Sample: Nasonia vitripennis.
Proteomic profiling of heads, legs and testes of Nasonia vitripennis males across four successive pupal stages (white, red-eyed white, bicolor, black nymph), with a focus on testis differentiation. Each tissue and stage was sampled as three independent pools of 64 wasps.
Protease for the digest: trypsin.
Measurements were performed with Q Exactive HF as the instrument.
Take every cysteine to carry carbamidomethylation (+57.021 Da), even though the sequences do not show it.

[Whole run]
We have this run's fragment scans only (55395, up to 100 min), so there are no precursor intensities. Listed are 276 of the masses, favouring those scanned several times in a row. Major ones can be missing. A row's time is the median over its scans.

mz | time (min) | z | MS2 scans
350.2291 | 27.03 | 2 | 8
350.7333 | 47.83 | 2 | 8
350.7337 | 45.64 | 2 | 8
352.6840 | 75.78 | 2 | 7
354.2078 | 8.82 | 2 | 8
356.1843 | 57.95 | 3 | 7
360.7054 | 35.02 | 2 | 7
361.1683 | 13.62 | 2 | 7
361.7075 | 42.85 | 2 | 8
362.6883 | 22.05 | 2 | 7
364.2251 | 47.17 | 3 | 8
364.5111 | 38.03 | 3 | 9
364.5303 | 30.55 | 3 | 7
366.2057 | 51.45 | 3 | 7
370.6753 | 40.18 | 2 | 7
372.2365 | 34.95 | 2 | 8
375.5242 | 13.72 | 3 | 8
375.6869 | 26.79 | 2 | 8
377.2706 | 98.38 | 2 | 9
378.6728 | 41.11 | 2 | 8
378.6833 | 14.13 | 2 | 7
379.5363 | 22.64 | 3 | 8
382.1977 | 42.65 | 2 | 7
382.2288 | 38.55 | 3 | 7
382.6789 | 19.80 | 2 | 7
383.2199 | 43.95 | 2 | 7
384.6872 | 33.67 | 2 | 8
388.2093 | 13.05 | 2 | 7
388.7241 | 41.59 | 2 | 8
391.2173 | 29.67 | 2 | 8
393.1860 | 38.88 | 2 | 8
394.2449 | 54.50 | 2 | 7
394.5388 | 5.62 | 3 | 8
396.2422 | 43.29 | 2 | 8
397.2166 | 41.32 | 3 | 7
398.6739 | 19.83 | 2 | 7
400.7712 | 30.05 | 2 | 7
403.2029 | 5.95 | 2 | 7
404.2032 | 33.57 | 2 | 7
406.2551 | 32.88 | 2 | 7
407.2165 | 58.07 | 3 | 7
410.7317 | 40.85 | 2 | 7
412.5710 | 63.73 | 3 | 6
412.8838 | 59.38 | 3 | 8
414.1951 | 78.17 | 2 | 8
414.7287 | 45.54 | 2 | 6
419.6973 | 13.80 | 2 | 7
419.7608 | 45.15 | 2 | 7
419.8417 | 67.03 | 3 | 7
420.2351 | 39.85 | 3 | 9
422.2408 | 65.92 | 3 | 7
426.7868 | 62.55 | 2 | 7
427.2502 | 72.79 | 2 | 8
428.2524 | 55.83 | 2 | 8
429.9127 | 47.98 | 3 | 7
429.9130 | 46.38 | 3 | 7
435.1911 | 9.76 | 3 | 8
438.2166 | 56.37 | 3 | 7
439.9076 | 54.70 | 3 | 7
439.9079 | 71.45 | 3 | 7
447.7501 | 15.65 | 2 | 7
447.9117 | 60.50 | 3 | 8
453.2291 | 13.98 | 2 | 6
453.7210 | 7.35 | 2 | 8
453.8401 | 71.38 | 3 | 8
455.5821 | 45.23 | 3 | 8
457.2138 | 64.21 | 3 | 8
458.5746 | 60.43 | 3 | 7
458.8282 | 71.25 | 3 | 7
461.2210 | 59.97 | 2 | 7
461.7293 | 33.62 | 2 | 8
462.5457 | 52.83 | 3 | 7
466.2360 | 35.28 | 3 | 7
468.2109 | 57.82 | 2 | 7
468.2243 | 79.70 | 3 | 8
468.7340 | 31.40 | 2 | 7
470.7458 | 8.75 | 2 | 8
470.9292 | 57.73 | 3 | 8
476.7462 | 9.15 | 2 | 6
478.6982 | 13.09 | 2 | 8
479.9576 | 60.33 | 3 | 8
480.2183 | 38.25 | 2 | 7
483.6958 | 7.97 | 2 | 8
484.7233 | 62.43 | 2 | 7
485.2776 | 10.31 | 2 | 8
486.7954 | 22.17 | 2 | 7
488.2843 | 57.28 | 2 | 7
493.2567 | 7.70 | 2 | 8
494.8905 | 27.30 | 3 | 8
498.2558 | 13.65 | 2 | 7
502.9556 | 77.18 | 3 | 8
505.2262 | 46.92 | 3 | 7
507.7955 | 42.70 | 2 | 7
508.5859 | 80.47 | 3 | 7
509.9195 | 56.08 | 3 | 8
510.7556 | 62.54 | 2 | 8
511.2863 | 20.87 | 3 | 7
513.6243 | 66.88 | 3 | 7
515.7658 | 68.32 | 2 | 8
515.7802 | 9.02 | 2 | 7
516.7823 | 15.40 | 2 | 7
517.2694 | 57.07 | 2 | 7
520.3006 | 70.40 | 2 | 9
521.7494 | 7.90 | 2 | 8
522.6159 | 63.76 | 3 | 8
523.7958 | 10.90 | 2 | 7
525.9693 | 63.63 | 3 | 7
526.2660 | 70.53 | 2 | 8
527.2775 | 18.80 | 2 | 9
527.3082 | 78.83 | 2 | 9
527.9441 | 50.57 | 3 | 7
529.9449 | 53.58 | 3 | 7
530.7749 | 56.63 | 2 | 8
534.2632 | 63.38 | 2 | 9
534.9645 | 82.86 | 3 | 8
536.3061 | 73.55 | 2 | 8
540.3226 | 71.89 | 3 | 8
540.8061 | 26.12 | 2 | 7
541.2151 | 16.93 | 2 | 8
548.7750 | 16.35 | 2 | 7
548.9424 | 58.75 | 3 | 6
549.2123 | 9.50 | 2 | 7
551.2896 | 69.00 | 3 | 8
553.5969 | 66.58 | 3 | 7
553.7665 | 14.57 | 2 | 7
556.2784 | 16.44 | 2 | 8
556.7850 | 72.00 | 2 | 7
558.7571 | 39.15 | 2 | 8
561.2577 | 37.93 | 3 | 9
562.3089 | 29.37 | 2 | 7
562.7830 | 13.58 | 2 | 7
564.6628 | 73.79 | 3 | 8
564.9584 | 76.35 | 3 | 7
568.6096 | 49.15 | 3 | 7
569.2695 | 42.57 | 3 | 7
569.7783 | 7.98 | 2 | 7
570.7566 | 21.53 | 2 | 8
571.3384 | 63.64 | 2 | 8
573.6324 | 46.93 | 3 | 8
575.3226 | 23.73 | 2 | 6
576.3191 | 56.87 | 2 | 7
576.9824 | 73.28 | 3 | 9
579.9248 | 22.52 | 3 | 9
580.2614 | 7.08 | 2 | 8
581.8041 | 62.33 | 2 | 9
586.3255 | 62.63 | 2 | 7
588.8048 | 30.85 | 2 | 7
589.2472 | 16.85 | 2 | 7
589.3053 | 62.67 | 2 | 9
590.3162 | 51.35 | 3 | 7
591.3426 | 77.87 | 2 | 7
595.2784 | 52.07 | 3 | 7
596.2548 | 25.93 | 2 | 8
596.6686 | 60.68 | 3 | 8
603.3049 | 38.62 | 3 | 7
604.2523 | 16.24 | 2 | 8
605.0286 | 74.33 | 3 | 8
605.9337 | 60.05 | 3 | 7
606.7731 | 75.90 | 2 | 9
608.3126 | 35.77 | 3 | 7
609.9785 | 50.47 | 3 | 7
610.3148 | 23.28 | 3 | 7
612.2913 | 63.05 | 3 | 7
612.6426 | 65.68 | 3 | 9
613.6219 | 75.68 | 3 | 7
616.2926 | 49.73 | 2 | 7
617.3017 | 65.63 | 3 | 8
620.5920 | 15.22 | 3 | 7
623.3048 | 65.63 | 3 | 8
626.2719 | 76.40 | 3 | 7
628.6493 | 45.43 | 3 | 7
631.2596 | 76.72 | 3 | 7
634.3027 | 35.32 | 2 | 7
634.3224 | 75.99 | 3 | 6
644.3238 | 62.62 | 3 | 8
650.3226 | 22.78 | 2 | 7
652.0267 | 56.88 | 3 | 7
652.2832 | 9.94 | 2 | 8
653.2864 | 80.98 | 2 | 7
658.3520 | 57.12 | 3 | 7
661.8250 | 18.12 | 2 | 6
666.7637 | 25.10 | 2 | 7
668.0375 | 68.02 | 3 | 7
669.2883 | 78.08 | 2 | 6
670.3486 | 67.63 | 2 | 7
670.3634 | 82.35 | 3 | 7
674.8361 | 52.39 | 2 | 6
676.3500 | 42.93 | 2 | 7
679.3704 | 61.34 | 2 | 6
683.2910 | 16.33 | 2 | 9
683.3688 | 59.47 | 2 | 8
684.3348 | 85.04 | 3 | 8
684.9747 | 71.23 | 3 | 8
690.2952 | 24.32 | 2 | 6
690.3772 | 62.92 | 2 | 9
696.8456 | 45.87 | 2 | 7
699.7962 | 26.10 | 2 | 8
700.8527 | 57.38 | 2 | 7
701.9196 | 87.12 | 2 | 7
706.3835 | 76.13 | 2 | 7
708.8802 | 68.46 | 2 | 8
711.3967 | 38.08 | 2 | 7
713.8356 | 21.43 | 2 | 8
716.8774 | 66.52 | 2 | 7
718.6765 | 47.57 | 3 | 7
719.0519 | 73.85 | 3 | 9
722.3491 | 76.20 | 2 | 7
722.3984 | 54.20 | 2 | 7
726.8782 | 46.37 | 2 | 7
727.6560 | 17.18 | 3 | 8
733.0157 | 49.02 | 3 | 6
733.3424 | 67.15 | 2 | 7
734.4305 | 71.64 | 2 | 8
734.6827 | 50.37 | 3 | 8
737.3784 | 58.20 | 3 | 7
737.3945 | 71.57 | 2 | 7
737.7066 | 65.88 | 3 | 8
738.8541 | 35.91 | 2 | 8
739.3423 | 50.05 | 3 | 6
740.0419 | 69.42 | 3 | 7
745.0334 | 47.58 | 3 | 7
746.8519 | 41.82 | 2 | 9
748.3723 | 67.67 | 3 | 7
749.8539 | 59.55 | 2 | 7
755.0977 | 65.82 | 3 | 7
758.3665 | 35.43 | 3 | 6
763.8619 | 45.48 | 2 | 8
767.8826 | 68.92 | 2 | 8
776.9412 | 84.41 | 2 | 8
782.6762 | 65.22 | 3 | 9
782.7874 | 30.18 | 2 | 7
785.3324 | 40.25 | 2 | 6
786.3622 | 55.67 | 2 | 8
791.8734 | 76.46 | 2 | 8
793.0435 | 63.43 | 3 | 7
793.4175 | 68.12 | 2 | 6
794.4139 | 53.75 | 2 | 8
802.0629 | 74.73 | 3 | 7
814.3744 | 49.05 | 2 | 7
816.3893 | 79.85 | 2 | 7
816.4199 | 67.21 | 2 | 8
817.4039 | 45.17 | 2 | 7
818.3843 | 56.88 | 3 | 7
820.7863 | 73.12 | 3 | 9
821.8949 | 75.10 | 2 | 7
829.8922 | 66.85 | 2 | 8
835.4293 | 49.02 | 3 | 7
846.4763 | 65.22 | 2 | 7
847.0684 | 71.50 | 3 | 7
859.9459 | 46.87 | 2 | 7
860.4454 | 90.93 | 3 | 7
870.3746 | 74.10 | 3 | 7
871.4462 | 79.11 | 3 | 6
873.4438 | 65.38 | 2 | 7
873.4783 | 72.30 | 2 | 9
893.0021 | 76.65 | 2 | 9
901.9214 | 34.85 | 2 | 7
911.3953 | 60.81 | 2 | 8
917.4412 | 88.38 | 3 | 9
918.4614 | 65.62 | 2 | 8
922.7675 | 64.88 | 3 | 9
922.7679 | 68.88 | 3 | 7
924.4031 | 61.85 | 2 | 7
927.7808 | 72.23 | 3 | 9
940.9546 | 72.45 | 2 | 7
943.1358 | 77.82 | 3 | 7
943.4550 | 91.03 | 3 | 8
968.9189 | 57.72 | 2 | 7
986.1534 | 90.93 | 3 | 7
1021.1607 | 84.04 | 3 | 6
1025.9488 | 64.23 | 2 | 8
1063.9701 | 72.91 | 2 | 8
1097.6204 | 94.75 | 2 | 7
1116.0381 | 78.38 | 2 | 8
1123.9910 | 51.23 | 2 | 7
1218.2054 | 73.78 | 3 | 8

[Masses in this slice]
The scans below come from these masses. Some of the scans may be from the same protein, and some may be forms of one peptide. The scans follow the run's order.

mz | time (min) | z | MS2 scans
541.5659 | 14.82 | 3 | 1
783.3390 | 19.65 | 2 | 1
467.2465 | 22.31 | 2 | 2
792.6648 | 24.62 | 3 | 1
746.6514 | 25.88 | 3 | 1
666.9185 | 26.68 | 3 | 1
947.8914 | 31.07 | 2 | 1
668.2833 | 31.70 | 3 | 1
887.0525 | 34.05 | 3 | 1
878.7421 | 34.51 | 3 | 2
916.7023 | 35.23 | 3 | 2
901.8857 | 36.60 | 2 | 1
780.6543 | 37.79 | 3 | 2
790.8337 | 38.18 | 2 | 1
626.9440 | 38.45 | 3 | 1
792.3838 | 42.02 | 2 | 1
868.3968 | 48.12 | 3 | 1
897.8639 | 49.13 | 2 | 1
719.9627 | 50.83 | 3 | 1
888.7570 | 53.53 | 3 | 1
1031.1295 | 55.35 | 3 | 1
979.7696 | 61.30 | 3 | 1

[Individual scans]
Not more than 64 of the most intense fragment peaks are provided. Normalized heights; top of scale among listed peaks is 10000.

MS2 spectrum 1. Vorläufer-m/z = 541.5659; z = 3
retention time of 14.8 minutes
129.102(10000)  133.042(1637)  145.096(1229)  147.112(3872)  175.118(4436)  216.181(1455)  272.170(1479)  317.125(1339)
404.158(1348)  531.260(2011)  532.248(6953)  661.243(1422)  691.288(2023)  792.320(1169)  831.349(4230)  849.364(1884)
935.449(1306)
Fragment assignments: y1 +R at 175.118, y5 at 531.260, y6 +C at 691.288, y8 +GT at 849.364, b3 +CKD at 404.158, b5 +PC at 661.243, b7 +IG at 831.349, a1 at 133.042
Interpretation: CKDPCIGTCGNNAR
Confidence in the match: almost certain, 99%
Source protein: Dumpy (A0A7M7QVF9)

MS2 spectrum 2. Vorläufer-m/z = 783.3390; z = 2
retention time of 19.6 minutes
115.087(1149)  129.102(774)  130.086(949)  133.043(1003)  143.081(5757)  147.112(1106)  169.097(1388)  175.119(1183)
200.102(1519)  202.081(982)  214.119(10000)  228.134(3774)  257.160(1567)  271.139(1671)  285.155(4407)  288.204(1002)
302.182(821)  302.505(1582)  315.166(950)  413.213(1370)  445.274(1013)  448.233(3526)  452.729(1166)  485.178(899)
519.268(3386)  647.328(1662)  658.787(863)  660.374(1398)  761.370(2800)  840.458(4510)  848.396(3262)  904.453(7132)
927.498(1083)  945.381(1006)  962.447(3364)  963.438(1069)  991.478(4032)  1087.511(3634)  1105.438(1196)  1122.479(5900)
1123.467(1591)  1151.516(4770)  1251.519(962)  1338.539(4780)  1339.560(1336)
Fragment assignments: y1 +R at 175.119, y2 +I at 288.204, y3 +C at 448.233, y4 +A at 519.268, y5 +Q at 647.328, y6 +N at 761.370, y7 +S at 848.396, y8 +N at 962.447, y9 +C at 1122.479, y10 +E at 1251.519, y11 +S at 1338.539, b2 +IN at 228.134, b3 +S at 315.166, Imm-C(cam) at 133.043
Interpretation: INSECNSNQACIR
Confidence in the match: highly likely, 90%
Source protein: Dumpy (A0A7M7QVF9)

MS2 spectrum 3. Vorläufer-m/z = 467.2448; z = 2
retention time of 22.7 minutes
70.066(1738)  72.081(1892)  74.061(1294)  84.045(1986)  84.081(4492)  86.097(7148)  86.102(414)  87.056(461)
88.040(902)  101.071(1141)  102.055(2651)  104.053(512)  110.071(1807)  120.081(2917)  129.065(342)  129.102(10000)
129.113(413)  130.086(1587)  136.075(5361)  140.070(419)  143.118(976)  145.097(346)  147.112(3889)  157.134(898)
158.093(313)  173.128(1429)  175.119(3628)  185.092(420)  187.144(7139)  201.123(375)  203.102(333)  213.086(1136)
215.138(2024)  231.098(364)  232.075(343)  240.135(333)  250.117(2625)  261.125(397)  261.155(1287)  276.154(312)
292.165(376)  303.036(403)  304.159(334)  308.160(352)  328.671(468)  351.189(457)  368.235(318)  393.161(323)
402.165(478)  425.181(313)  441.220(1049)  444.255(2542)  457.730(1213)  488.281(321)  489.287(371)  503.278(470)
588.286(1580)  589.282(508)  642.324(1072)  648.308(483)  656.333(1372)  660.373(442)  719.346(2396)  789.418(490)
Fragment assignments: y1 +K at 147.112, y2 +N at 261.155, y4 +LN at 488.281, y5 +C at 648.308, y6 +A at 719.346, b2 +TL at 215.138, y1-H2O at 129.102, y1-NH3 at 130.086, a1 at 74.061, a2 at 187.144, Imm-K-NH3 at 84.081, Imm-L/I at 86.097, Imm-N at 87.056
Interpretation: TLACLNNK
Confidence in the match: almost certain, 99%
Source protein: Dumpy (A0A7M7QVF9)

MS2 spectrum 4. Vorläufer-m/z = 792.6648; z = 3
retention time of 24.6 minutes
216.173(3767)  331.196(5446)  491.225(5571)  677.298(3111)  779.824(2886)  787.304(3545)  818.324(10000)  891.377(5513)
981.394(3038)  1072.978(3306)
Fragment assignments: y3 +PSK at 331.196, y4 +C at 491.225, y6 +AD at 677.298, y8 +VD at 891.377, y13++ at 779.824, y18++ at 1072.978, b7 at 818.324, b8 +Y at 981.394
Interpretation: CAKEDVDYSECKVDADCPSK
Confidence in the match: highly likely, 90%
Source protein: Dumpy (A0A7M7QVF9)

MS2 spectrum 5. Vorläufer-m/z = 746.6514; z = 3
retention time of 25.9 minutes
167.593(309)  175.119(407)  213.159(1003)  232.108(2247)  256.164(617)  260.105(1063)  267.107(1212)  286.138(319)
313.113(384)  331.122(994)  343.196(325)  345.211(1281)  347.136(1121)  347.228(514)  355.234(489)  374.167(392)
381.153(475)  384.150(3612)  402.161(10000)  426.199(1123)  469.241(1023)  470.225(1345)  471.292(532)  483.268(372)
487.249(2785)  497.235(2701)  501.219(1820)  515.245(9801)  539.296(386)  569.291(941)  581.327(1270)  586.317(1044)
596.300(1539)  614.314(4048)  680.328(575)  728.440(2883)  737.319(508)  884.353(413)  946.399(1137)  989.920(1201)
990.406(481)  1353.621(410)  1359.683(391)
Fragment assignments: y1 +R at 175.119, y4 +LNH at 539.296, y10++ at 596.300, y12 +PA at 1359.683, y12++ at 680.328, y16++ at 946.399, y17++ +S at 989.920, b2 +CV at 260.105, b3 +S at 347.136, a2 at 232.108
Interpretation: CVSPCDCPAGAQCHVLNHR
Confidence in the match: highly likely, 90%
Source protein: Dumpy (A0A7M7QVF9)

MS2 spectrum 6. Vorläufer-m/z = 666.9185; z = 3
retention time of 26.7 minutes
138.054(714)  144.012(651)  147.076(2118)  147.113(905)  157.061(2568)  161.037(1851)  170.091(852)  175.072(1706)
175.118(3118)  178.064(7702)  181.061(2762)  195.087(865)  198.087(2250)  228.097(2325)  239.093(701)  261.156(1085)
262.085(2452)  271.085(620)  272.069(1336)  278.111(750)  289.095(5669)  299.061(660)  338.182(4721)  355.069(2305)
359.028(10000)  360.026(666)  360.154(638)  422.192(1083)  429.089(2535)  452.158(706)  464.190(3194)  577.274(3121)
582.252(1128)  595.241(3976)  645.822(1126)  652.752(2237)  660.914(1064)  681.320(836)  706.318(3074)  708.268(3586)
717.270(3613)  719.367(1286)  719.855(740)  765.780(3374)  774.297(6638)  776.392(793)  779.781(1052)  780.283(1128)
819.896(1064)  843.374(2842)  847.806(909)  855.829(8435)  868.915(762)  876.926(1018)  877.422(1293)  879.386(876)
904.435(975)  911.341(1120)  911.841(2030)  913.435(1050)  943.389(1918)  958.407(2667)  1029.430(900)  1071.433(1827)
Fragment assignments: y1 +R at 175.118, y3 +CE at 464.190, y4 +I at 577.274, y5 +E at 706.318, y6 +H at 843.374, y6++ at 422.192, y7 +D at 958.407, y8 +A at 1029.430, y9++ +C at 595.241, y10++ +D at 652.752, y11++ +E at 717.270, y12++ +N at 774.297, y13++ +Y at 855.829, b2 +CQ at 289.095, b3 +Y at 452.158, y11-H2O++ at 708.268, y12-NH3++ at 765.780, y14-NH3++ at 911.341, b2-H2O at 271.085, b2-NH3 at 272.069, p-H2O+++ at 660.914, internal-YN at 278.111, y14-NH3++ M+1 at 911.841
Interpretation: CQYNEDCADHEICER
Confidence in the match: almost certain, 99%
Source protein: Dumpy (A0A7M7QVF9)

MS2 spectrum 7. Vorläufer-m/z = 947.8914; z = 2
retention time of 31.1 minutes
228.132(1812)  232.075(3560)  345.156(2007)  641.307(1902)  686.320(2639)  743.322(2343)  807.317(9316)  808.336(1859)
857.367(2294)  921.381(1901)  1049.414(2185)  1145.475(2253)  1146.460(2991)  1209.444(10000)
Fragment assignments: y6 at 807.317, y8 +QN at 1049.414, y9 +C at 1209.444, b2 +AC at 232.075, b3 +I at 345.156, b6 +NNI at 686.320, y6-CH4SO at 743.322, y7-CH4SO at 857.367, internal-IN at 228.132
Interpretation: ACINNICQNPCM[+15.9949]NNR
Confidence in the match: highly likely, 90%
Source protein: Dumpy (A0A7M7QVF9)

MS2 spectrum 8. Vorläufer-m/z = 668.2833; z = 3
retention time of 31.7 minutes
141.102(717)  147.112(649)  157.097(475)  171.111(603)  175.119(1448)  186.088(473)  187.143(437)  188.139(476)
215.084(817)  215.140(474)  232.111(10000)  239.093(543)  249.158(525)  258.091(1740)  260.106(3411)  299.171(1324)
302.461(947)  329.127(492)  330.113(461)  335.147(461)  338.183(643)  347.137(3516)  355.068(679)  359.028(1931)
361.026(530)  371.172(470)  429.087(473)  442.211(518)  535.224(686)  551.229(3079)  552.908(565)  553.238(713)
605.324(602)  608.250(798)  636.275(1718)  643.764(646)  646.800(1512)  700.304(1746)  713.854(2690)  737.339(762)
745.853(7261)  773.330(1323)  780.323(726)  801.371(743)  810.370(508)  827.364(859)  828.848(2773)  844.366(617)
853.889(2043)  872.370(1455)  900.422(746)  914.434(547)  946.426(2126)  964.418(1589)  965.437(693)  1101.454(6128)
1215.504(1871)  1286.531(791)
Fragment assignments: y1 +R at 175.119, y2 +C at 335.147, y4 +AE at 535.224, y5 +T at 636.275, y6 +H at 773.330, y7 +A at 844.366, y9 +PC at 1101.454, y9++ at 551.229, y10 +N at 1215.504, y10++ at 608.250, y11 +A at 1286.531, y11++ at 643.764, y12++ +L at 700.304, y13++ +C at 780.323, y14++ +P at 828.848, y15++ +S at 872.370, b2 +CV at 260.106, b3 +S at 347.137, b3-H2O at 329.127, a2 at 232.111, internal-AN at 186.088, internal-PC at 258.091, internal-LAN at 299.171, internal-PCL at 371.172, internal-PCLA at 442.211
Interpretation: CVSPCLANPCAHTAECR
Confidence in the match: almost certain, 99%
Source protein: Dumpy (A0A7M7QVF9)

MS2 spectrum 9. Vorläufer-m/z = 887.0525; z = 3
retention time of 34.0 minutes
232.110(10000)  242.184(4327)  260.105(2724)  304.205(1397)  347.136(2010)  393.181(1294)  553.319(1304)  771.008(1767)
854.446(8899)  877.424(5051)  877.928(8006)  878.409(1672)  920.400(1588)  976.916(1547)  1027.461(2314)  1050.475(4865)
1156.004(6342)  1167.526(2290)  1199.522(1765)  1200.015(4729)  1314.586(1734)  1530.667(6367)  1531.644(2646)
Fragment assignments: y4 at 553.319, y15++ at 920.400, y17++ +TL at 1027.461, y19++ +PC at 1156.004, y19+++ at 771.008, y20++ +S at 1199.522, b2 +CV at 260.105, b3 +S at 347.136, a2 at 232.110, y20++ M+1 at 1200.015
Interpretation: CVSPCTLDTCGQNSQCHVQLHR via the M+2 peak
Confidence in the match: about even, 60%
Source protein: Dumpy (A0A7M7QVF9), if the peptide is right

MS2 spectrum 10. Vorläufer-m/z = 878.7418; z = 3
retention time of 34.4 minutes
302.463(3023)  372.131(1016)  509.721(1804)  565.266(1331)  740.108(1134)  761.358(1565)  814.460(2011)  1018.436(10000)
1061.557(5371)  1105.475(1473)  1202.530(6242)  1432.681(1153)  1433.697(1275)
Fragment assignments: y7 at 761.358, y9 +PC at 1018.436, y9++ at 509.721, y10 +S at 1105.475, y11 +P at 1202.530, b11 at 1061.557, b14 +PCN at 1432.681, internal-PCN at 372.131
Interpretation: LKPTGPPPSADPCNPSPCGPNSVCK
Confidence in the match: about even, 60%
Source protein: Dumpy (A0A7M7QVF9), if the peptide is right

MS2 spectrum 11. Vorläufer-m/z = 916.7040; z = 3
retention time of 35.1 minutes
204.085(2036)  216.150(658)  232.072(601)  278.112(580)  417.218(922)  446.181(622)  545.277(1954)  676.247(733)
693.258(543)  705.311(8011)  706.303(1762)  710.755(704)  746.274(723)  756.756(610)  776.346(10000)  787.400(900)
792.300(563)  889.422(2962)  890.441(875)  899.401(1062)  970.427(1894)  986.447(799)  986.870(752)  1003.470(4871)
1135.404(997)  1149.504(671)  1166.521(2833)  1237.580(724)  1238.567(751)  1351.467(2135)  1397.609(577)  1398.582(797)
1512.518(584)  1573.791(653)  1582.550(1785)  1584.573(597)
Fragment assignments: y3 +NQR at 417.218, y4 +Q at 545.277, y5 +C at 705.311, y6 +A at 776.346, y7 +L at 889.422, y8 +N at 1003.470, y9 +Y at 1166.521, y10 +A at 1237.580, y11 +C at 1397.609, b3 +CER at 446.181, b9 at 1135.404, b11 +SE at 1351.467, b11++ at 676.247, b13 +CA at 1582.550, b16++ +YNL at 986.870, y8-NH3 at 986.447, y9-NH3 at 1149.504, internal-YN at 278.112
Interpretation: CERPECTSDSECAYNLACQNQR
Confidence in the match: almost certain, 99%
Source protein: Dumpy (A0A7M7QVF9)

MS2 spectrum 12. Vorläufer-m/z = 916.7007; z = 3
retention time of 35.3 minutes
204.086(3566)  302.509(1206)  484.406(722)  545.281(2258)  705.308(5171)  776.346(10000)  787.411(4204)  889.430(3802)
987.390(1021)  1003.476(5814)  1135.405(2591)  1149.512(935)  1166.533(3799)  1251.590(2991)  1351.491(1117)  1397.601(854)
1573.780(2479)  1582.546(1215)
Same precursor as scan 11 and at about the same time. Recurring here: that scan's b13, y4, y5, y6, y7, y8, y9 and y11.
Fragment assignments: y4 at 545.281, y5 +C at 705.308, y6 +A at 776.346, y7 +L at 889.430, y8 +N at 1003.476, y9 +Y at 1166.533, y11 +CA at 1397.601, b9 at 1135.405, b11 +SE at 1351.491, b13 +CA at 1582.546, y9-NH3 at 1149.512
Interpretation: CERPECTSDSECAYNLACQNQR
Confidence in the match: highly likely, 90%
Source protein: Dumpy (A0A7M7QVF9)

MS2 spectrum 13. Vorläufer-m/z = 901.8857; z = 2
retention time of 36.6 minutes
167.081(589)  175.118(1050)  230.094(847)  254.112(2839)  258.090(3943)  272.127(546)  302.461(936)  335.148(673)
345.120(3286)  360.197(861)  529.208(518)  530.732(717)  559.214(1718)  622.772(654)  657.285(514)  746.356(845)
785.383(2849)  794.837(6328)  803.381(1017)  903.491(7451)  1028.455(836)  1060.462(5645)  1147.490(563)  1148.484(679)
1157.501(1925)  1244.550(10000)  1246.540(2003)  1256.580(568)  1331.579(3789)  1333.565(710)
Fragment assignments: y1 +R at 175.118, y2 +C at 335.148, y6 at 746.356, y7 +G at 803.381, y9 +PC at 1060.462, y9++ at 530.732, y10 +S at 1147.490, y11 +P at 1244.550, y11++ at 622.772, y12 +S at 1331.579, y14++ +PC at 794.837, b5 at 559.214, y12-H2O++ at 657.285, internal-PC-CO at 230.094, internal-PC at 258.090, internal-PCS at 345.120, internal-PCSPS at 529.208, y10 M+1 at 1148.484
Interpretation: VDPCSPSPCGPNSICR
Confidence in the match: almost certain, 99%
Source protein: Dumpy (A0A7M7QVF9)

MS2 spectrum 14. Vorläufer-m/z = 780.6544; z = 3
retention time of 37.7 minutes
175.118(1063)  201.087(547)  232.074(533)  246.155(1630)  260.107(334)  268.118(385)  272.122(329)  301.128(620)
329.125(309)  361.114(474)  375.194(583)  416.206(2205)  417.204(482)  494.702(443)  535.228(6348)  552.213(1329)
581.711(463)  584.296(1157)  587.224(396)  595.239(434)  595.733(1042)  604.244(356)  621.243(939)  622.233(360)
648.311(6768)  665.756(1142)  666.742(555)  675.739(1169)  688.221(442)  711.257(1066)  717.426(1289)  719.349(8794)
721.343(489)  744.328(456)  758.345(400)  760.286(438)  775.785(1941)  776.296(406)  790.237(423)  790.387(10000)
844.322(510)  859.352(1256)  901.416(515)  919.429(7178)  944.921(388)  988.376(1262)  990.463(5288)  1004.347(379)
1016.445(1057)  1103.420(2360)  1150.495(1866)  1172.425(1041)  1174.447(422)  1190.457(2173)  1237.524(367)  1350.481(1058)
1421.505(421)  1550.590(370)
Fragment assignments: y1 +R at 175.118, y2 +A at 246.155, y3 +E at 375.194, y4 +C at 535.228, y4++ at 268.118, y5 +I at 648.311, y6 +A at 719.349, y7 +A at 790.387, y8 +E at 919.429, y9 +A at 990.463, y10 +C at 1150.495, y11 +S at 1237.524, b2 +VC at 260.107, b3 +R at 416.206, b5 +PA at 584.296, b6 +C at 744.328, b7 +D at 859.352, b8++ +E at 494.702, b9 +D at 1103.420, b9++ at 552.213, b10 +S at 1190.457, b10++ at 595.733, b11 +C at 1350.481, b11++ at 675.739, b12 +A at 1421.505, b12++ at 711.257, b13++ +E at 775.785, y8-H2O at 901.416, b10-NH3++ at 587.224, b11-H2O++ at 666.742, internal-AE at 201.087, internal-AC at 232.074, internal-AEA at 272.122, internal-PAC at 329.125, internal-CAE at 361.114, internal-PACDED at 688.221
Interpretation: VCRPACDEDSCAEAAICEAR
Confidence in the match: almost certain, 99%
Source protein: Dumpy (A0A7M7QVF9)

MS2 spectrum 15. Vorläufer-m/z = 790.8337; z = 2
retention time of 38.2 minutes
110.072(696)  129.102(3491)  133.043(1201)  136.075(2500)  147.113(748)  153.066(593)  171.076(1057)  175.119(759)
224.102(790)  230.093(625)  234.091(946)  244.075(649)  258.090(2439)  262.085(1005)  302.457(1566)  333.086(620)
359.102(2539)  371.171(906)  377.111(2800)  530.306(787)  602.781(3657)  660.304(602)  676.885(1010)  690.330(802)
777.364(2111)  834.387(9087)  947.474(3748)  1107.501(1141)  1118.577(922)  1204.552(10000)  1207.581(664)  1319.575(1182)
Fragment assignments: y1 +R at 175.119, y5 at 530.306, y6 +C at 690.330, y7 +S at 777.364, y8 +G at 834.387, y9 +L at 947.474, y10 +C at 1107.501, y11 +P at 1204.552, y11++ at 602.781, y12 +D at 1319.575, b2 +CT at 262.085, b3 +D at 377.111, b2-H2O at 244.075, b3-H2O at 359.102, a1 at 133.043, a2 at 234.091, internal-PC-CO at 230.093, internal-PC at 258.090, internal-PCL at 371.171
Interpretation: CTDPCLGSCGLNAR
Confidence in the match: almost certain, 99%
Source protein: Dumpy (A0A7M7QVF9)

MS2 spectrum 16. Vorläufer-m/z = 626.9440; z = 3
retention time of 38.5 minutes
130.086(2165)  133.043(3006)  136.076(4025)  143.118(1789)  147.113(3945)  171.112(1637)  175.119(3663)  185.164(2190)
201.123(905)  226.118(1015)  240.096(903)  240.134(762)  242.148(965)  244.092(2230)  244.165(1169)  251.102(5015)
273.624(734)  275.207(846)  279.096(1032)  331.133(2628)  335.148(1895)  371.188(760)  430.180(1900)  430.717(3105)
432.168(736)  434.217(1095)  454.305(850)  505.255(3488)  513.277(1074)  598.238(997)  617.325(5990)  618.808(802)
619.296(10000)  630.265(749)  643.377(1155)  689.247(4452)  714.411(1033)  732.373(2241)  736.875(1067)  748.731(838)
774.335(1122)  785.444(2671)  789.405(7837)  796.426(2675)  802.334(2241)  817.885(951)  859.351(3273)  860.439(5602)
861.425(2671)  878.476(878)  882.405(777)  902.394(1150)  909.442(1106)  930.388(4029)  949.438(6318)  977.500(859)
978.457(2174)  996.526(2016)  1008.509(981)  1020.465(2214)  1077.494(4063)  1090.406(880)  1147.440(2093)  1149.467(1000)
Fragment assignments: y1 +R at 175.119, y2 +C at 335.148, y3 +V at 434.217, y4 +A at 505.255, y5 +N at 619.296, y6 +I at 732.373, y7 +G at 789.405, y8 +C at 949.438, y9 +A at 1020.465, y10 +G at 1077.494, b3 +CRD at 432.168, b5 +PC at 689.247, b6 +I at 802.334, b7 +G at 859.351, b7++ at 430.180, b8 +A at 930.388, b9 +C at 1090.406, b10 +G at 1147.440, a1 at 133.043, a6 at 774.335, a8 at 902.394, internal-IG-CO at 143.118, internal-IG at 171.112, internal-IGA at 242.148
Interpretation: CRDPCIGACGINAVCR
Confidence in the match: almost certain, 99%
Source protein: Dumpy (A0A7M7QVF9)

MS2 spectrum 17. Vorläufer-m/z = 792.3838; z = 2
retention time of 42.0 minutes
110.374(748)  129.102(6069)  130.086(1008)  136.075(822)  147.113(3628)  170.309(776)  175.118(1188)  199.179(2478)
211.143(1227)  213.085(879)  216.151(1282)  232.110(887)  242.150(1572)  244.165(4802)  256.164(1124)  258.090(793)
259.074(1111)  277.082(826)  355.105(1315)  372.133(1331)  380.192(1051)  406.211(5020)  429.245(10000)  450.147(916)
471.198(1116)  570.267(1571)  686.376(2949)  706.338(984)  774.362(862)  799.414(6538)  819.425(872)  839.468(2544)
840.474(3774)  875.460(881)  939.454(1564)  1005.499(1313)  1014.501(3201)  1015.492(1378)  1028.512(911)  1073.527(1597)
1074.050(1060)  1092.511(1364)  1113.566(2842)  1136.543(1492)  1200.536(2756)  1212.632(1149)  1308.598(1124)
Fragment assignments: y1 +K at 147.113, y4 +PNA at 429.245, y7 +PCI at 799.414, y9 +SQ at 1014.501, y10 +V at 1113.566, y11 +V at 1212.632, b3 +NPC at 372.133, b4 +V at 471.198, b5 +V at 570.267, y1-H2O at 129.102, y1-NH3 at 130.086, b3-NH3 at 355.105
Interpretation: NPCVVSQPCIPNAK
Confidence in the match: highly likely, 90%
Source protein: Dumpy (A0A7M7QVF9)

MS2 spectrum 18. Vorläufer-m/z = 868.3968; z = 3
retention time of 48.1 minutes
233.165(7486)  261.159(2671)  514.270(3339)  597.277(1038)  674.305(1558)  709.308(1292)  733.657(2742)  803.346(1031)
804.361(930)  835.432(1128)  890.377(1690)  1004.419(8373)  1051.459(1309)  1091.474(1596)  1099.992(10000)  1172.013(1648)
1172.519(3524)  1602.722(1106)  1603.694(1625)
Fragment assignments: y4 at 514.270, y5 +C at 674.305, y6 +E at 803.346, y7 +S at 890.377, y8 +N at 1004.419, y17++ at 1051.459, y18++ +P at 1099.992, y20++ +GS at 1172.013, b2 +FL at 261.159, y18-NH3++ at 1091.474, a2 at 233.165, internal-PPNCK at 597.277, y20++ M+1 at 1172.519
Interpretation: FLGSPPNCKPECLVNSECPQNR
Confidence in the match: highly likely, 90%
Source protein: Dumpy (A0A7M7QVF9)

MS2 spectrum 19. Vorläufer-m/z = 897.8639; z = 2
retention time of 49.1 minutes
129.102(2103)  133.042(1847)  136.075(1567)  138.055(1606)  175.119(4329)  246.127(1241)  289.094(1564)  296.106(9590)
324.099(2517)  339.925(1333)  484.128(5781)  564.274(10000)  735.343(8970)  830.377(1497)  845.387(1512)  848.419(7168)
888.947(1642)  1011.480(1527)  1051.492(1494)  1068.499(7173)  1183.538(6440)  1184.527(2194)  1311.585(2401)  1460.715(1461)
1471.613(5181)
Fragment assignments: y1 +R at 175.119, y4 +PYE at 564.274, y6 +GN at 735.343, y7 +L at 848.419, y8 +Y at 1011.480, y9 +G at 1068.499, y10 +D at 1183.538, y11 +Q at 1311.585, y12 +C at 1471.613, b2 +CY at 324.099, b3 +C at 484.128, y9-NH3 at 1051.492, a1 at 133.042, a2 at 296.106, internal-CQ at 289.094, Imm-Y at 136.075
Interpretation: CYCQDGYLGNPYER
Confidence in the match: almost certain, 99%
Source protein: Dumpy (A0A7M7QVF9)

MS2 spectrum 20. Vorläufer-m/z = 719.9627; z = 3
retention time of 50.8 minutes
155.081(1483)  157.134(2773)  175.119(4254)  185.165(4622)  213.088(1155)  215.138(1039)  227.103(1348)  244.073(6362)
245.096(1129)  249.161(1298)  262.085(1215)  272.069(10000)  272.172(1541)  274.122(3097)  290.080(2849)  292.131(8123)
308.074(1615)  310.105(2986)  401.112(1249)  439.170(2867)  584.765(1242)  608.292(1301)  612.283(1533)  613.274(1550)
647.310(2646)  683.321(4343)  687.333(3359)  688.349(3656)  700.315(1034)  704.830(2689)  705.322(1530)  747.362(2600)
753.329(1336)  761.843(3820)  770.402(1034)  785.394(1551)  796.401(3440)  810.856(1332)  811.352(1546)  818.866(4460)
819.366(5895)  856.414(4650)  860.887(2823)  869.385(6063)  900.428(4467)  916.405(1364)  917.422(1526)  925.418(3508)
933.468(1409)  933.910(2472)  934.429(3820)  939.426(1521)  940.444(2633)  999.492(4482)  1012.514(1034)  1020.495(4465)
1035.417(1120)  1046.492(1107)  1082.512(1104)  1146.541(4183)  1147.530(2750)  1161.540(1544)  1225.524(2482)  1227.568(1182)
Fragment assignments: y5 at 612.283, y6 +A at 683.321, y7 +L at 796.401, y8 +H at 933.468, y9 +S at 1020.495, y11++ +CL at 647.310, y12++ +D at 704.830, y13++ +N at 761.843, y14++ +N at 818.866, y15++ +T at 869.385, y16++ +E at 933.910, b2 +EC at 290.080, y13-NH3++ at 753.329, y15-NH3++ at 860.887, b2-H2O at 272.069, b3-H2O at 401.112, a2 at 262.085, y14++ M+1 at 819.366
Interpretation: ECETNNDCLSHLACTGFK via the M+2 peak
Confidence in the match: more likely than not, 80%
Not ruled out: ECETN[+0.9840]NDCLSHLACTGFK via the M+1 peak - less likely, 5%
The 1 Da shift has two readings: isotope or deamidation.
Source protein: Dumpy (A0A7M7QVF9)

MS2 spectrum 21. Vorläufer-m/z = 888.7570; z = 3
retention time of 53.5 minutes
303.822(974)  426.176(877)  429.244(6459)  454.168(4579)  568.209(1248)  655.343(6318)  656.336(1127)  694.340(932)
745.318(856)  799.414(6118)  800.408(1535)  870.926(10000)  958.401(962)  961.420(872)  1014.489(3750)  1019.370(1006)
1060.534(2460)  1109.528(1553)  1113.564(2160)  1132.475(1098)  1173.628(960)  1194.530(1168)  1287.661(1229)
Fragment assignments: y4 at 429.244, y7 +PCI at 799.414, y9 +SQ at 1014.489, y10 +V at 1113.564, b10 at 1194.530
Interpretation: LACFNSVCKNPCVVSQPCIPNAK via the M+1 peak
Confidence in the match: about even, 60%
Source protein: Dumpy (A0A7M7QVF9), if the peptide is right

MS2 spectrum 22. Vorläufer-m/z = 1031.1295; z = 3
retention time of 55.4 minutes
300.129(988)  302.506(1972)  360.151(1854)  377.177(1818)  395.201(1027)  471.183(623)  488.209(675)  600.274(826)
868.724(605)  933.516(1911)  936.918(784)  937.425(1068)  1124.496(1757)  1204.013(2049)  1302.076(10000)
Fragment assignments: y9++ at 600.274, y15++ at 936.918, y19++ at 1204.013, y21++ +PV at 1302.076, b4 at 360.151, b5 +Q at 488.209, b5-NH3 at 471.183, internal-NGQ at 300.129, y15++ M+1 at 937.425
Interpretation: STNGQPVCTCLPNYIGEPPQCRPECR via the M+1 peak
Confidence in the match: about even, 60%
Source protein: Dumpy (A0A7M7QVF9), if the peptide is right

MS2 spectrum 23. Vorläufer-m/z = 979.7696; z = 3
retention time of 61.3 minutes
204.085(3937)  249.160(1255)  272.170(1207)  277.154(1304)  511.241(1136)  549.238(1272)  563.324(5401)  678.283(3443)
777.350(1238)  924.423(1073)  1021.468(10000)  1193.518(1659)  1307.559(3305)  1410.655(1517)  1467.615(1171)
Fragment assignments: y4 at 549.238, y5 +E at 678.283, y6 +V at 777.350, y7 +F at 924.423, y8 +P at 1021.468, y8++ at 511.241, y10 +GD at 1193.518, y11 +N at 1307.559, b5 at 563.324, b12 at 1410.655
Interpretation: VVNHIPSCTCLEGYNGDPFVECNQK
Confidence in the match: highly likely, 90%
Source protein: Dumpy (A0A7M7QVF9)

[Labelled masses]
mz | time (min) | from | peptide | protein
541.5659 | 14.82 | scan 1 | CKDPCIGTCGNNAR | Dumpy (A0A7M7QVF9)
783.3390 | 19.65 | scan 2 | INSECNSNQACIR | Dumpy (A0A7M7QVF9)
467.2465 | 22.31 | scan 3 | TLACLNNK | Dumpy (A0A7M7QVF9)
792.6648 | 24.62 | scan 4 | CAKEDVDYSECKVDADCPSK | Dumpy (A0A7M7QVF9)
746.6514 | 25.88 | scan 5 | CVSPCDCPAGAQCHVLNHR | Dumpy (A0A7M7QVF9)
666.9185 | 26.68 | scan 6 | CQYNEDCADHEICER | Dumpy (A0A7M7QVF9)
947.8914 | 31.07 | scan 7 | ACINNICQNPCM[+15.9949]NNR | Dumpy (A0A7M7QVF9)
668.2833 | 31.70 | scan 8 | CVSPCLANPCAHTAECR | Dumpy (A0A7M7QVF9)
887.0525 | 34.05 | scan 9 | CVSPCTLDTCGQNSQCHVQLHR via the M+2 peak (uncertain) | Dumpy (A0A7M7QVF9), if the peptide is right
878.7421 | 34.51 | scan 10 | LKPTGPPPSADPCNPSPCGPNSVCK (uncertain) | Dumpy (A0A7M7QVF9), if the peptide is right
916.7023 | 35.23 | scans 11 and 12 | CERPECTSDSECAYNLACQNQR | Dumpy (A0A7M7QVF9)
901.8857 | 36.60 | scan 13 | VDPCSPSPCGPNSICR | Dumpy (A0A7M7QVF9)
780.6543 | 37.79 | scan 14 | VCRPACDEDSCAEAAICEAR | Dumpy (A0A7M7QVF9)
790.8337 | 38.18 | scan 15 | CTDPCLGSCGLNAR | Dumpy (A0A7M7QVF9)
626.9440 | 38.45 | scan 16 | CRDPCIGACGINAVCR | Dumpy (A0A7M7QVF9)
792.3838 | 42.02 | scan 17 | NPCVVSQPCIPNAK | Dumpy (A0A7M7QVF9)
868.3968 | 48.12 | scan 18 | FLGSPPNCKPECLVNSECPQNR | Dumpy (A0A7M7QVF9)
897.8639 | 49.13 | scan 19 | CYCQDGYLGNPYER | Dumpy (A0A7M7QVF9)
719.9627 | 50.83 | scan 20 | ECETNNDCLSHLACTGFK via the M+2 peak (uncertain) | Dumpy (A0A7M7QVF9)
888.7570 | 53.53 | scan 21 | LACFNSVCKNPCVVSQPCIPNAK via the M+1 peak (uncertain) | Dumpy (A0A7M7QVF9), if the peptide is right
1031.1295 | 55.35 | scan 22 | STNGQPVCTCLPNYIGEPPQCRPECR via the M+1 peak (uncertain) | Dumpy (A0A7M7QVF9), if the peptide is right
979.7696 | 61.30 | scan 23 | VVNHIPSCTCLEGYNGDPFVECNQK | Dumpy (A0A7M7QVF9)

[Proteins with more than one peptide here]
- Scans 1, 2, 3, 4, 5, 6, 7, 8, 11, 12, 13, 14, 15, 16, 17, 18, 19, 20 and 23: 18 peptides of Dumpy (A0A7M7QVF9). These scans cover residues 4814-4821, 5127-5144, 5563-5576, 5822-5837, 5851-5872, 6087-6100, 12672-12696, 13609-13621, 14244-14259, 14395-14449, 14466-14485, 14495-14508, 14564-14580, 14623-14637, 14734-14748 and 14752-14771 of its 16196 residues. Scans 9, 10, 21 and 22 may belong here too.